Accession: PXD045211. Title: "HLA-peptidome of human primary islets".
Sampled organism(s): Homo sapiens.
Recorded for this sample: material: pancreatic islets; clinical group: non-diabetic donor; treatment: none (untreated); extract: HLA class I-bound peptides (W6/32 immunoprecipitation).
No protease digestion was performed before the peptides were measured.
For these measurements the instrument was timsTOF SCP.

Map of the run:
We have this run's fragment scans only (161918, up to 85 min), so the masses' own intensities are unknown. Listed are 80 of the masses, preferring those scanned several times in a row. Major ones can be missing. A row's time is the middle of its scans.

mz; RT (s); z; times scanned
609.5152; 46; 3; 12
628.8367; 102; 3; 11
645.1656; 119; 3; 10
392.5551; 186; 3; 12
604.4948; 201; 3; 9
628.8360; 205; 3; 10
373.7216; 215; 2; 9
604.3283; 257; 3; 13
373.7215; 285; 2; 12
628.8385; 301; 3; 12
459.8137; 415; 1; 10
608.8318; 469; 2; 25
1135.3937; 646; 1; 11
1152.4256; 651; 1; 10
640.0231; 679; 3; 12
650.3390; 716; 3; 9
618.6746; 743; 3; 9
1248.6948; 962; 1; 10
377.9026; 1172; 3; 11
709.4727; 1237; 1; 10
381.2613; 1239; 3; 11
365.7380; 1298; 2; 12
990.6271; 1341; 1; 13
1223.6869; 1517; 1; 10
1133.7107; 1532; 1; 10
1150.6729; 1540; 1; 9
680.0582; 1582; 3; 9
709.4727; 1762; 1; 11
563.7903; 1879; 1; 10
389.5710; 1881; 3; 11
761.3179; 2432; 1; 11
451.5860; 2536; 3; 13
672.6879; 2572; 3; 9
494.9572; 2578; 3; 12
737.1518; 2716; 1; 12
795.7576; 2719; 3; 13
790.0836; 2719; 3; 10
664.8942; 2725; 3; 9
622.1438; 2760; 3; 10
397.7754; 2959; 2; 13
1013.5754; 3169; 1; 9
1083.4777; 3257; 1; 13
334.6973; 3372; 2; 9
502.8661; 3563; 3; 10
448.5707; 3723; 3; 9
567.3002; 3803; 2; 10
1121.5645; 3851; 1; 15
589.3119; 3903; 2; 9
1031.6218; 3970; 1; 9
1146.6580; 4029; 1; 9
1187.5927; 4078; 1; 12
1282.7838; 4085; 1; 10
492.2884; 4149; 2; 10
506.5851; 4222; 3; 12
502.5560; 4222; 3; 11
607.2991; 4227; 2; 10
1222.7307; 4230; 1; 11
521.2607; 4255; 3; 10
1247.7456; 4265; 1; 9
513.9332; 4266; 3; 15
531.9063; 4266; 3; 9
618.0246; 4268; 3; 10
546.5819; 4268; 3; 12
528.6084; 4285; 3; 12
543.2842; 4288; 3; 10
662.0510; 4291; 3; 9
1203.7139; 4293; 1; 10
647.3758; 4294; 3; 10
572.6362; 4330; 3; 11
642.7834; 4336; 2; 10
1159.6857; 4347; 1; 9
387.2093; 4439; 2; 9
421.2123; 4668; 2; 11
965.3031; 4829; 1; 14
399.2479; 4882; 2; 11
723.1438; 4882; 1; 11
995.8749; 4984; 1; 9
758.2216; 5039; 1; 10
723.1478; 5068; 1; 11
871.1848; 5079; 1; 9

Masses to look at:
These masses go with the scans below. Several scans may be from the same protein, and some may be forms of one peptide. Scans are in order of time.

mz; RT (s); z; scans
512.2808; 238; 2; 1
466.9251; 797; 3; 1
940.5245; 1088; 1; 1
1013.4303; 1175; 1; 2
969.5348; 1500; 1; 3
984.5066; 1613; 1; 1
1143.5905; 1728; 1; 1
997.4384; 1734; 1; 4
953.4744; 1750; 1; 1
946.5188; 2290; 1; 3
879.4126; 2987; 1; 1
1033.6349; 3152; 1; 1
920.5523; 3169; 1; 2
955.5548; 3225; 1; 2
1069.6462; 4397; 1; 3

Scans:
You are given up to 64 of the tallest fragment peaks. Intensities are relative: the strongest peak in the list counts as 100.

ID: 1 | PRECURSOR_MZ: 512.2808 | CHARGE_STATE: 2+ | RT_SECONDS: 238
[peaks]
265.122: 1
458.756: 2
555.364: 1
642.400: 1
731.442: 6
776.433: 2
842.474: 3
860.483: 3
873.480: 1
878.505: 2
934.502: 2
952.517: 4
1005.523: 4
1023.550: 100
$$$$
ID: YENKKIASA
Confidence in the match: 99%
Lower-ranked matches: none in contention
Source protein: Protein IMPACT (IMPACT, Q9P2X3)
Fragment matches: y7 = 731.442, y8 = 860.483, b6 = 776.433, b8 = 934.502, y8-H2O = 842.474, b8-H2O 2+ = 458.756, a2 = 265.122, precursor = 1023.550

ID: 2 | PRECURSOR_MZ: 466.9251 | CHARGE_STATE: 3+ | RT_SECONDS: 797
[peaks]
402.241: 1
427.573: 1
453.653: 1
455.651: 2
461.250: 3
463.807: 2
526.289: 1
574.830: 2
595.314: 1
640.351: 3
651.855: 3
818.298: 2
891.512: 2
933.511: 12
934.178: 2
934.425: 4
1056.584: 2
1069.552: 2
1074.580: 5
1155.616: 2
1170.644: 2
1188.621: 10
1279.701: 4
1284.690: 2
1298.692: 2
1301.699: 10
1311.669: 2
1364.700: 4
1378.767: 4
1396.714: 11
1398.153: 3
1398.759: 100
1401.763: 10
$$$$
ID: PLNPKANREKMT
Confidence in the match: 99%
Lower-ranked matches: none in contention
Source protein: Actin, cytoplasmic 1 (ACTB, P60709) (or a close relative)
Fragment matches: y9 = 1074.580, y10 = 1188.621, y11 = 1301.699, b8 = 891.512, b10 2+ = 574.830, b11 = 1279.701, b11 2+ = 640.351, y9-H2O = 1056.584, y11-NH3 = 1284.690, precursor-NH3 3+ = 461.250, precursor = 1398.759

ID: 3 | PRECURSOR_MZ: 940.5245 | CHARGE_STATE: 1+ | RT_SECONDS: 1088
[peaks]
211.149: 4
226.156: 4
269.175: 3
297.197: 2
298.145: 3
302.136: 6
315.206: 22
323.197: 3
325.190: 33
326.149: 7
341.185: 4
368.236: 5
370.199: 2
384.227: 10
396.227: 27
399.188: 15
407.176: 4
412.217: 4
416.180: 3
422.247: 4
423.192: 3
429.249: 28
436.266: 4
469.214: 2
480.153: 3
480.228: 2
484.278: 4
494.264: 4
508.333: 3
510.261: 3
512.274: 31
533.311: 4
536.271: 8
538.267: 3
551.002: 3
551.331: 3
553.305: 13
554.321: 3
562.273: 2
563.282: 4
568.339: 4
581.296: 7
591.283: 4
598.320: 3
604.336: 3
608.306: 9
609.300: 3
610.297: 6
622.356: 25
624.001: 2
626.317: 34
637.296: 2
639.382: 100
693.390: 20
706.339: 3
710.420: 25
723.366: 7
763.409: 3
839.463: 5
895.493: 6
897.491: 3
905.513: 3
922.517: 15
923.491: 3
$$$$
ID: TEAPLNPKA
Confidence in the match: 99%
Lower-ranked matches: none in contention
Source protein: Actin, cytoplasmic 1 (ACTB, P60709) (or a close relative)
Fragment matches: y3 = 315.206, y4 = 429.249, y6 = 639.382, y7 = 710.420, y8 = 839.463, b3 = 302.136, b4 = 399.188, b5 = 512.274, b6 = 626.317, b7 = 723.366, y3-H2O = 297.197, y4-NH3 = 412.217, y6-NH3 = 622.356, y7-NH3 = 693.390, b5-H2O = 494.264, b6-H2O = 608.306, b7-NH3 = 706.339, a5 = 484.278, a6 = 598.320, precursor-NH3 = 923.491, internal PL = 211.149, internal PK = 226.156, internal EAP = 298.145, internal PLN = 325.190, internal APLN = 396.227, internal PLNP = 422.247, b6-H2O M+1 = 609.300

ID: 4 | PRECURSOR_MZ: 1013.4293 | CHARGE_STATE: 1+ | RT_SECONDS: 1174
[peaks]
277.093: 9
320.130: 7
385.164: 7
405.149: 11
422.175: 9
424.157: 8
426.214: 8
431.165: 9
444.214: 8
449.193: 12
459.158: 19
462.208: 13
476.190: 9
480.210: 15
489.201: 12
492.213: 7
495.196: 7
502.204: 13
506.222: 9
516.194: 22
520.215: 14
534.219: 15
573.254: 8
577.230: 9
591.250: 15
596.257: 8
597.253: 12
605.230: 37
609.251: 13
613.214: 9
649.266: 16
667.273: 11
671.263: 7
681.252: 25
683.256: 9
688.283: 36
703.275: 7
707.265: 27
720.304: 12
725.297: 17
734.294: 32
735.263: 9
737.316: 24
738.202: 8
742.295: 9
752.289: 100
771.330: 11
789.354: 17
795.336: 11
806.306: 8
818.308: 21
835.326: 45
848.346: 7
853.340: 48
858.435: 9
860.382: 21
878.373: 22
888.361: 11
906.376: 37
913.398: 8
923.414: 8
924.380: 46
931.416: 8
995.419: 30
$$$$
ID: FEQEM[Oxidation]ATAA
Confidence in the match: 99%
Lower-ranked matches: none in contention
Source protein: Actin, cytoplasmic 1 (ACTB, P60709) (or a close relative)
Fragment matches: y5 = 480.210, y6 = 609.251, y7 = 737.316, b4 = 534.219, b5 = 681.252, b6 = 752.289, b7 = 853.340, b8 = 924.380, y5-H2O = 462.208, y6-H2O = 591.250, y8-H2O = 848.346, b6-CH4SO = 688.283, b6-NH3 = 735.263, b7-H2O = 835.326, b8-CH4SO = 860.382, b8-H2O = 906.376, a4 = 506.222, precursor-H2O = 995.419, internal M[Oxidation]AT = 320.130, internal QEM[Oxidation] = 405.149

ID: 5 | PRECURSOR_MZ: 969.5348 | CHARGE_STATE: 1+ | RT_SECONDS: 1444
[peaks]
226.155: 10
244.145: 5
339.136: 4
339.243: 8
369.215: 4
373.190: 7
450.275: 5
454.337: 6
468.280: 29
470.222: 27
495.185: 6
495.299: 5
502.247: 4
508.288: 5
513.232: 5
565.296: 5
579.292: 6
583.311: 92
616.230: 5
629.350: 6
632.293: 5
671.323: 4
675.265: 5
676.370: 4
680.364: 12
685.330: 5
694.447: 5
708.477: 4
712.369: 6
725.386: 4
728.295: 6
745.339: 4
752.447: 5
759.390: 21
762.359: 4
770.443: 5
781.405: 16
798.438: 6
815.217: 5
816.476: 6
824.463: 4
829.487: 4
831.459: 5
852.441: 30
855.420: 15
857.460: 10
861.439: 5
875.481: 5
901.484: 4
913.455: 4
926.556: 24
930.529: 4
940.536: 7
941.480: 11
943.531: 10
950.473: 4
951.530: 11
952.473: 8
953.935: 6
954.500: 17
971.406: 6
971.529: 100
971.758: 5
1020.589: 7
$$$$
ID: LPKEDPTAV
Confidence in the match: 99%
Lower-ranked matches: none in contention
Source protein: Coatomer subunit gamma-1 (COPG1, Q9Y678)
Fragment matches: y5 = 502.247, y7 = 759.390, b3 = 339.243, b4 = 468.280, b5 = 583.311, b6 = 680.364, b7 = 781.405, b8 = 852.441, y4-H2O = 369.215, b4-H2O = 450.275, b5-H2O = 565.296, precursor-H2O = 951.530, precursor-NH3 = 952.473, internal PKED = 470.222

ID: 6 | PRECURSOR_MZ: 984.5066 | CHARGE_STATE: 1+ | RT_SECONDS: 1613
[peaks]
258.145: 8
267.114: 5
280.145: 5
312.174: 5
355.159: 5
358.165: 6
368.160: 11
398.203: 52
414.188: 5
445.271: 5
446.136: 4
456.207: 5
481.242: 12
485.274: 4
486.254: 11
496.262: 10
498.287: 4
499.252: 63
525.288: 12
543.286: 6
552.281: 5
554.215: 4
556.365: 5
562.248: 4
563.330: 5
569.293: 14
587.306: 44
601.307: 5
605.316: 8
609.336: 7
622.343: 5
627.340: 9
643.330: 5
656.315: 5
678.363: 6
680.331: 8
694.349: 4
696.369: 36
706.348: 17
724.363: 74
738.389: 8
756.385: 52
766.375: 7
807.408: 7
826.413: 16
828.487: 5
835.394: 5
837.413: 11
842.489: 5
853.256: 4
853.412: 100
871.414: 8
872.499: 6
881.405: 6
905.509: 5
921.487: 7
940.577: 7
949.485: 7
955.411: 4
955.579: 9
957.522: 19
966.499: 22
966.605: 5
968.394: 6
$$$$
ID: LDEKTHEL
Confidence in the match: 99%
Lower-ranked matches: none in contention
Source protein: Pseudouridylate synthase PUS7L (PUS7L, Q9H0K6)
Fragment matches: y3 = 398.203, y4 = 499.252, y5 = 627.340, y6 = 756.385, y7 = 871.414, b3 = 358.165, b4 = 486.254, b5 = 587.306, b6 = 724.363, b7 = 853.412, y4-H2O = 481.242, y5-H2O = 609.336, y6-H2O = 738.389, b5-H2O = 569.293, b6-H2O = 706.348, b7-H2O = 835.394, a6 = 696.369, precursor-H2O = 966.499, internal EK = 258.145, internal THE = 368.160

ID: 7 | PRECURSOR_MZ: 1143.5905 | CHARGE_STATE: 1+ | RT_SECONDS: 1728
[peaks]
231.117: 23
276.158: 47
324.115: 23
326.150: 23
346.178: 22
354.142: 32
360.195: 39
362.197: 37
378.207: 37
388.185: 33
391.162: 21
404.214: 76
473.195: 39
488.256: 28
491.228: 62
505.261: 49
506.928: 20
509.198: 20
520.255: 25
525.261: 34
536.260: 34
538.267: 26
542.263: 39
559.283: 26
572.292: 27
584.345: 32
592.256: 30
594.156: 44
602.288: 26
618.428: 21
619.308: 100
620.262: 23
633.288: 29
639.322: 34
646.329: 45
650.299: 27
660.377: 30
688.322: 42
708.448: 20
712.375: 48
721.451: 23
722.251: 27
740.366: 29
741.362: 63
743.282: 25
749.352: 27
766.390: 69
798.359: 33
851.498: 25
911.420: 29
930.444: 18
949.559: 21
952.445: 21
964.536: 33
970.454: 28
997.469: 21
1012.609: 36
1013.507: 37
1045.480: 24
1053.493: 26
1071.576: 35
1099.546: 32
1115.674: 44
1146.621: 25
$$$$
ID: TLYFNTQEK
Confidence in the match: 99%
Lower-ranked matches: none in contention
Source protein: GPI alpha-1,2-mannosyltransferase 3 (PIGB, Q92521)
Fragment matches: y2 = 276.158, y3 = 404.214, y4 = 505.261, y5 = 619.308, y6 = 766.390, b3 = 378.207, b4 = 525.261, b5 = 639.322, b6 = 740.366, b8 = 997.469, y4-NH3 = 488.256, y5-NH3 = 602.288, y6-NH3 = 749.352, y7-H2O = 911.420, a6 = 712.375, internal NTQE = 473.195, internal FNTQ = 491.228, internal LYFN = 538.267

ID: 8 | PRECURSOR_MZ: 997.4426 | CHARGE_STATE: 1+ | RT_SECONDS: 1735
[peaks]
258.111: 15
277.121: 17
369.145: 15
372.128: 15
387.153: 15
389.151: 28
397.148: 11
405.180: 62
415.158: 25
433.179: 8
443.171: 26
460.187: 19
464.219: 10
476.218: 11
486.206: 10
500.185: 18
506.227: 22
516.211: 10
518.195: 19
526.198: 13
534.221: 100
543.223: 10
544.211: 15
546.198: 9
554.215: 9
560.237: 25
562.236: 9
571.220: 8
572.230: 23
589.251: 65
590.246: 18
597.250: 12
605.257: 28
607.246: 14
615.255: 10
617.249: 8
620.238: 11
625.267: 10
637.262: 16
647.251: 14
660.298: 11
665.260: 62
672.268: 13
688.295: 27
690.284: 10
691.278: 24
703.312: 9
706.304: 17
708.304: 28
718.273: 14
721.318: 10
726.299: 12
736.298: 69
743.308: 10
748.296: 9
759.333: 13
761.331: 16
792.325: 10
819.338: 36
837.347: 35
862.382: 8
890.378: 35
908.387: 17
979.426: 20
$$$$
Against scan 4, the neutral mass is about 15.99 Da lighter. Shared peaks include scan 4's b4. Moved by the same mass: scan 4's b5 to 665.260, b6 to 736.298, b7 to 837.347, b8 to 908.387, y5 to 464.219.
ID: FEQEMATAA
Confidence in the match: 99%
Lower-ranked matches: none in contention
Source protein: Actin, cytoplasmic 1 (ACTB, P60709) (or a close relative)
Fragment matches: y5 = 464.219, y7 = 721.318, b2 = 277.121, b3 = 405.180, b4 = 534.221, b5 = 665.260, b6 = 736.298, b7 = 837.347, b8 = 908.387, y7-H2O = 703.312, b4-H2O = 516.211, b5-H2O = 647.251, b7-H2O = 819.338, b8-H2O = 890.378, a4 = 506.227, a5 = 637.262, a6 = 708.304, precursor-H2O = 979.426, internal EQ = 258.111, internal EQE-H2O = 369.145, internal EQE = 387.153, internal QEM = 389.151, internal EMAT = 433.179, internal QEMA = 460.187, internal EQEM = 518.195

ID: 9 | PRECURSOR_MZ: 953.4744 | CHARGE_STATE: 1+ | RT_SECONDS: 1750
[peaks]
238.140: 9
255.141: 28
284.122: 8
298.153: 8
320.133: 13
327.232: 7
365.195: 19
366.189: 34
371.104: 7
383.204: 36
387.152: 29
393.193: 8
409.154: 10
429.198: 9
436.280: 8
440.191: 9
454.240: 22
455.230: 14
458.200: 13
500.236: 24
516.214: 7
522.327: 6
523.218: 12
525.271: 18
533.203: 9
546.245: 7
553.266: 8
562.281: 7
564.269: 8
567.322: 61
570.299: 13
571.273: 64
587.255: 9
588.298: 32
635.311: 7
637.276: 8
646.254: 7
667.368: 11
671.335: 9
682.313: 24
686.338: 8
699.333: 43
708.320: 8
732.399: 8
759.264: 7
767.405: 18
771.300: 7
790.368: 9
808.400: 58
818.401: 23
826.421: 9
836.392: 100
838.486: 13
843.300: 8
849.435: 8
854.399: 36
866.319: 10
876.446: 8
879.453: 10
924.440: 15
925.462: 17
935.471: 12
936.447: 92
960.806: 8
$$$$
ID: DAAELAQHV
Confidence in the match: 99%
Lower-ranked matches: none in contention
Source protein: Zinc finger protein 580 (ZNF580, Q9UK33)
Fragment matches: y3 = 383.204, y4 = 454.240, y5 = 567.322, y7 = 767.405, b4 = 387.152, b5 = 500.236, b6 = 571.273, b7 = 699.333, b8 = 836.392, y3-H2O = 365.195, b6-H2O = 553.266, b7-NH3 = 682.313, a7 = 671.335, a8 = 808.400, precursor-NH3 = 936.447

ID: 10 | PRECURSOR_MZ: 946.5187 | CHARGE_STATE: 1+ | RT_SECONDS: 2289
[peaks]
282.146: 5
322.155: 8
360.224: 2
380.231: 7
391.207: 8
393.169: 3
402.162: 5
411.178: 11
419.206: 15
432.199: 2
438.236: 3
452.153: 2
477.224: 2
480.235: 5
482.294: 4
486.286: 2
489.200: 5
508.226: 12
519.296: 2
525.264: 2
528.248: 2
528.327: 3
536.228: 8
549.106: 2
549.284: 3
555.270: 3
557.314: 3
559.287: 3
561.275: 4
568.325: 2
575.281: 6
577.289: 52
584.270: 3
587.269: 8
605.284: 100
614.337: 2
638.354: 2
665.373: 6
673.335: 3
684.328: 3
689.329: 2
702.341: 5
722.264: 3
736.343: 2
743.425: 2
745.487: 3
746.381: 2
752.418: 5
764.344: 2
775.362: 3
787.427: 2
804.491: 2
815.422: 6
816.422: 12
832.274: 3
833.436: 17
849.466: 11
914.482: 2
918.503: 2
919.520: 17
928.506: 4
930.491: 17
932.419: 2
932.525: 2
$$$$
ID: PPSHWPLI
Confidence in the match: 99%
Lower-ranked matches: none in contention
Source protein: Catenin beta-1 (CTNNB1, P35222)
Fragment matches: y4 = 528.327, y5 = 665.373, y6 = 752.418, y7 = 849.466, b3 = 282.146, b4 = 419.206, b5 = 605.284, b6 = 702.341, b7 = 815.422, b5-H2O = 587.269, b6-H2O = 684.328, a4 = 391.207, a5 = 577.289, a7 = 787.427, precursor-H2O = 928.506, internal PSH = 322.155, internal SHW-H2O = 393.169, internal SHW = 411.178, internal PSHW = 508.226

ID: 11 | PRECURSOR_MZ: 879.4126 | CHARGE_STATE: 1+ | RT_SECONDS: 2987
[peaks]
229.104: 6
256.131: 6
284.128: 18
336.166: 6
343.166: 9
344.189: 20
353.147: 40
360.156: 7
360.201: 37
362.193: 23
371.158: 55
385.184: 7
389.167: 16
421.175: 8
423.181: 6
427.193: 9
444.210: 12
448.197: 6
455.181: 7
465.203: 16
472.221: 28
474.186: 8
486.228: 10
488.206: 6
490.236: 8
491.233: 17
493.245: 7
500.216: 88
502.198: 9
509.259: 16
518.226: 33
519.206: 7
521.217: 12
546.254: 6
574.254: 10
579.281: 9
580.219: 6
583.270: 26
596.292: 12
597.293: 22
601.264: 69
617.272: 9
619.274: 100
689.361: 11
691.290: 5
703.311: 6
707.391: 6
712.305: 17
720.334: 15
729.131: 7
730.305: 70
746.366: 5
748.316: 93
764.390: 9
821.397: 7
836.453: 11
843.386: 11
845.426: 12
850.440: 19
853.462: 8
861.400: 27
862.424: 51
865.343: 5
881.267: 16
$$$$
ID: DPASFTEI
Confidence in the match: 99%
Lower-ranked matches: none in contention
Source protein: Ubiquitin carboxyl-terminal hydrolase 37 (USP37, Q86T82)
Fragment matches: y3 = 362.193, y4 = 509.259, y5 = 596.292, y7 = 764.390, b3 = 284.128, b4 = 371.158, b5 = 518.226, b6 = 619.274, b7 = 748.316, y7-H2O = 746.366, b4-H2O = 353.147, b5-H2O = 500.216, b6-H2O = 601.264, b7-H2O = 730.305, a3 = 256.131, a4 = 343.166, a5 = 490.236, precursor-H2O = 861.400, internal SFTE = 465.203

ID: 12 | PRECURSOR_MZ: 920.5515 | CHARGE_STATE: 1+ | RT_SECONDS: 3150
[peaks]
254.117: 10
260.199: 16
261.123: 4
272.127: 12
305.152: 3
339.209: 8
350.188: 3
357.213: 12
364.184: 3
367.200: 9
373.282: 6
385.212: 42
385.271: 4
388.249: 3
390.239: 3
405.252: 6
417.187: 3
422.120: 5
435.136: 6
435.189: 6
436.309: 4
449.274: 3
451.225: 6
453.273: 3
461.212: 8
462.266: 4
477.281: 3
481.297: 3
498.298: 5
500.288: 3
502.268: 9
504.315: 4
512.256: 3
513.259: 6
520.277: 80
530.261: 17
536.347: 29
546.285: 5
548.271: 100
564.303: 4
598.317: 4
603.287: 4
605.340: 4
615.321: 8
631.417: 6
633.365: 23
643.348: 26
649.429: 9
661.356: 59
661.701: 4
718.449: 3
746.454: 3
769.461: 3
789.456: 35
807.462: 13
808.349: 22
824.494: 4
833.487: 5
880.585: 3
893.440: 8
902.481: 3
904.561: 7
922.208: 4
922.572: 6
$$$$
ID: PSSLYLKI
Confidence in the match: 99%
Lower-ranked matches: none in contention
Source protein: Sodium-coupled neutral amino acid symporter 1 (SLC38A1, Q9H2H9)
Fragment matches: y2 = 260.199, y3 = 373.282, y4 = 536.347, y5 = 649.429, b3 = 272.127, b4 = 385.212, b5 = 548.271, b6 = 661.356, b7 = 789.456, y6-H2O = 718.449, b4-H2O = 367.200, b5-H2O = 530.261, b6-H2O = 643.348, a4 = 357.213, a5 = 520.277, a6 = 633.365, internal SLY = 364.184, internal LYL = 390.239, internal YLK = 405.252, internal SSLY = 451.225

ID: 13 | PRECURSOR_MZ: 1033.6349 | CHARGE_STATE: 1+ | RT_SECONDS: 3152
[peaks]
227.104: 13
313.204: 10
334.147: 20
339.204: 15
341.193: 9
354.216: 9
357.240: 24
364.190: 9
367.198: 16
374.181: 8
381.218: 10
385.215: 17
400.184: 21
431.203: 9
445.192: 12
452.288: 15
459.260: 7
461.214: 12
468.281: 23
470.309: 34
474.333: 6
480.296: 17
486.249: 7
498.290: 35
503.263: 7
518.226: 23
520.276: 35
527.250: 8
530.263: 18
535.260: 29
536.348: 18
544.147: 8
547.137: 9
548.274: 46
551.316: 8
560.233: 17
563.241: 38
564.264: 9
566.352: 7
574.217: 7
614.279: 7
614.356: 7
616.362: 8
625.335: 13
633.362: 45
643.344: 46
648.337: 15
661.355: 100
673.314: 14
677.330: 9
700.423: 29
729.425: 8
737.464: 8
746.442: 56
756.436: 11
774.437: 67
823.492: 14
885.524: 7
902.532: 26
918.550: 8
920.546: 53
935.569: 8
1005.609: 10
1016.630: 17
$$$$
Relative to scan 12, this peptide measures about 113.08 Da heavier. Shared peaks include that scan's y4. Moved by the same mass: that scan's b3 to 385.215 (b4 here), b4 to 498.290 (b5 here), b5 to 661.355 (b6 here), b6 to 774.437 (b7 here), b7 to 902.532 (b8 here).
ID: LPSSLYLKI
Confidence in the match: 99%
Lower-ranked matches: none in contention
Source protein: Sodium-coupled neutral amino acid symporter 1 (SLC38A1, Q9H2H9)
Fragment matches: y4 = 536.348, y7 = 823.492, y8 = 920.546, b4 = 385.215, b5 = 498.290, b6 = 661.355, b7 = 774.437, b8 = 902.532, b4-H2O = 367.198, b6-H2O = 643.344, b7-H2O = 756.436, a6 = 633.362, a7 = 746.442, internal SLY = 364.190, internal PSSLY = 548.274

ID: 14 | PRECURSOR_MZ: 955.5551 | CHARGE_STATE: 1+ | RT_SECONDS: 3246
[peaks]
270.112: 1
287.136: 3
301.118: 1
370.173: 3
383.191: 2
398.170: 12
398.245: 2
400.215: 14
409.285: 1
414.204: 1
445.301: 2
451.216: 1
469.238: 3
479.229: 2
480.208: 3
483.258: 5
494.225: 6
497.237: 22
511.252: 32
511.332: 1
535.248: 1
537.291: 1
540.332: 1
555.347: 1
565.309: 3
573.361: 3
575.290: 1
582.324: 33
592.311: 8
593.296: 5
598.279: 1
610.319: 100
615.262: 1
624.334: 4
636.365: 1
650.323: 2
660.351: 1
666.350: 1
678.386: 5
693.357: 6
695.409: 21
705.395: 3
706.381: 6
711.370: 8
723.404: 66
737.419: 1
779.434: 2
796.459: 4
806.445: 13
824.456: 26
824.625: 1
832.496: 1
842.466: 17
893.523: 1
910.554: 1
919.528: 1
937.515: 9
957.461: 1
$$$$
ID: LPDGQVITI
Confidence in the match: 99%
Lower-ranked matches: none in contention
Source protein: Actin, cytoplasmic 1 (ACTB, P60709) (or a close relative)
Fragment matches: y4 = 445.301, y5 = 573.361, y8 = 842.466, b4 = 383.191, b5 = 511.252, b6 = 610.319, b7 = 723.404, b8 = 824.456, y5-H2O = 555.347, b5-NH3 = 494.225, b6-H2O = 592.311, b6-NH3 = 593.296, b7-H2O = 705.395, b7-NH3 = 706.381, b8-H2O = 806.445, a5 = 483.258, a6 = 582.324, a7 = 695.409, a8 = 796.459, internal PDG = 270.112, internal DGQ = 301.118, internal PDGQ = 398.170, internal GQVI = 398.245, internal PDGQV = 497.237

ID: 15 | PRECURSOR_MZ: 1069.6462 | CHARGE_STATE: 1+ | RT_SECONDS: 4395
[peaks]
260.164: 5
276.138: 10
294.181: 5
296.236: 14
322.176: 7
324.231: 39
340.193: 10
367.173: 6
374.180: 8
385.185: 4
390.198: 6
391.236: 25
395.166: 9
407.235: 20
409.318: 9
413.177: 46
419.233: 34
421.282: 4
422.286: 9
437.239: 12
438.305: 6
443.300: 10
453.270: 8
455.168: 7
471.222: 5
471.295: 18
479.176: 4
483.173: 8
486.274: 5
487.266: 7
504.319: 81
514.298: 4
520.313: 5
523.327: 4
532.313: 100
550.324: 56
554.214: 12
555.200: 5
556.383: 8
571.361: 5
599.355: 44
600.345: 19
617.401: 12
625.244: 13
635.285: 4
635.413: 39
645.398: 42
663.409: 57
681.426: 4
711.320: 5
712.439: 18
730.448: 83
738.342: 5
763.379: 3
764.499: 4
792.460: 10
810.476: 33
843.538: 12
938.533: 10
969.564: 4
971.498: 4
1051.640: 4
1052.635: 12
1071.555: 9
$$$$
ID: EPLPLIFQI
Confidence in the match: 99%
Lower-ranked matches: none in contention
Source protein: Sarcoplasmic/endoplasmic reticulum calcium ATPase 2 (ATP2A2, P16615)
Fragment matches: y2 = 260.164, y3 = 407.235, y4 = 520.313, y6 = 730.448, y7 = 843.538, b3 = 340.193, b4 = 437.239, b5 = 550.324, b6 = 663.409, b7 = 810.476, b8 = 938.533, b4-H2O = 419.233, b5-H2O = 532.313, b6-H2O = 645.398, b7-H2O = 792.460, a6 = 635.413, internal FQ = 276.138, internal LPL = 324.231, internal PLPL = 421.282, internal PLIF = 471.295, internal PLIFQ = 599.355, internal PLPLIF = 681.426

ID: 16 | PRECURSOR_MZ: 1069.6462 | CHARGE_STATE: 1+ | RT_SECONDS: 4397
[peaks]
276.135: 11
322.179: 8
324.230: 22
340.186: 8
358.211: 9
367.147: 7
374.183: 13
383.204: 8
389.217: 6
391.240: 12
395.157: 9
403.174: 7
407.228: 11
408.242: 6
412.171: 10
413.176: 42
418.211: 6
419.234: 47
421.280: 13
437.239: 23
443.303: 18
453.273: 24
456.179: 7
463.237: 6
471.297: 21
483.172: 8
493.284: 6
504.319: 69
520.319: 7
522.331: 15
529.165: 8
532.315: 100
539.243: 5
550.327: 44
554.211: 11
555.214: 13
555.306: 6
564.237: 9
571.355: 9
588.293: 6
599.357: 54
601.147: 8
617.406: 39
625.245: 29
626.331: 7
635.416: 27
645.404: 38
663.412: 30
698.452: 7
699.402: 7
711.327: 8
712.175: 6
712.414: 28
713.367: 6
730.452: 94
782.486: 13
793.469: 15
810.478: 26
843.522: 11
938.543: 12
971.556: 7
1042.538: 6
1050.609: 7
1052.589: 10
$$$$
Same precursor as scan 15 and at about the same time. Shared peaks include scan 15's b5, b6, b7, b8, y3, y4, y6 and y7.
ID: EPLPLIFQI
Confidence in the match: 99%
Lower-ranked matches: none in contention
Source protein: Sarcoplasmic/endoplasmic reticulum calcium ATPase 2 (ATP2A2, P16615)
Fragment matches: y3 = 407.228, y4 = 520.319, y6 = 730.452, y7 = 843.522, b3 = 340.186, b4 = 437.239, b5 = 550.327, b6 = 663.412, b7 = 810.478, b8 = 938.543, y3-H2O = 389.217, b4-H2O = 419.234, b5-H2O = 532.315, b6-H2O = 645.404, a5 = 522.331, a6 = 635.416, a7 = 782.486, precursor-NH3 = 1052.589, internal LPL = 324.230, internal PLPL = 421.280, internal PLIF = 471.297, internal PLIFQ = 599.357

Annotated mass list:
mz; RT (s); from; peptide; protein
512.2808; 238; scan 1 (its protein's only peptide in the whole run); YENKKIASA; IMPACT (rests on one peptide)
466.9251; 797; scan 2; PLNPKANREKMT; ACTB (or a close relative)
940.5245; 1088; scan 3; TEAPLNPKA; ACTB (or a close relative)
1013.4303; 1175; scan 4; FEQEM[Oxidation]ATAA; ACTB (or a close relative)
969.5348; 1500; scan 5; LPKEDPTAV; COPG1
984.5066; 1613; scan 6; LDEKTHEL; PUS7L
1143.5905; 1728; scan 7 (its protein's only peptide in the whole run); TLYFNTQEK; PIGB (rests on one peptide)
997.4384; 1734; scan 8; FEQEMATAA; ACTB (or a close relative)
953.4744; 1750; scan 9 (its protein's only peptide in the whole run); DAAELAQHV; ZNF580 (rests on one peptide)
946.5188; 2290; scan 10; PPSHWPLI; CTNNB1
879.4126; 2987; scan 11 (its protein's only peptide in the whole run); DPASFTEI; USP37 (rests on one peptide)
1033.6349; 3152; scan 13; LPSSLYLKI; SLC38A1
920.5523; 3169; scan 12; PSSLYLKI; SLC38A1
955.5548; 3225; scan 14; LPDGQVITI; ACTB (or a close relative)
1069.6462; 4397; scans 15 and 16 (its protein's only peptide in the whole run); EPLPLIFQI; ATP2A2 (rests on one peptide)

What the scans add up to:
- Scans 2, 3, 4, 8 and 14: 4 peptides of Actin, cytoplasmic 1 (ACTB, P60709). These scans cover residues 106-120, 223-231 and 242-250 of its 375 residues. Each could also come from a close relative.
- Scans 12 and 13: 2 peptides of Sodium-coupled neutral amino acid symporter 1 (SLC38A1, Q9H2H9). These scans cover residues 433-441 of its 487 residues.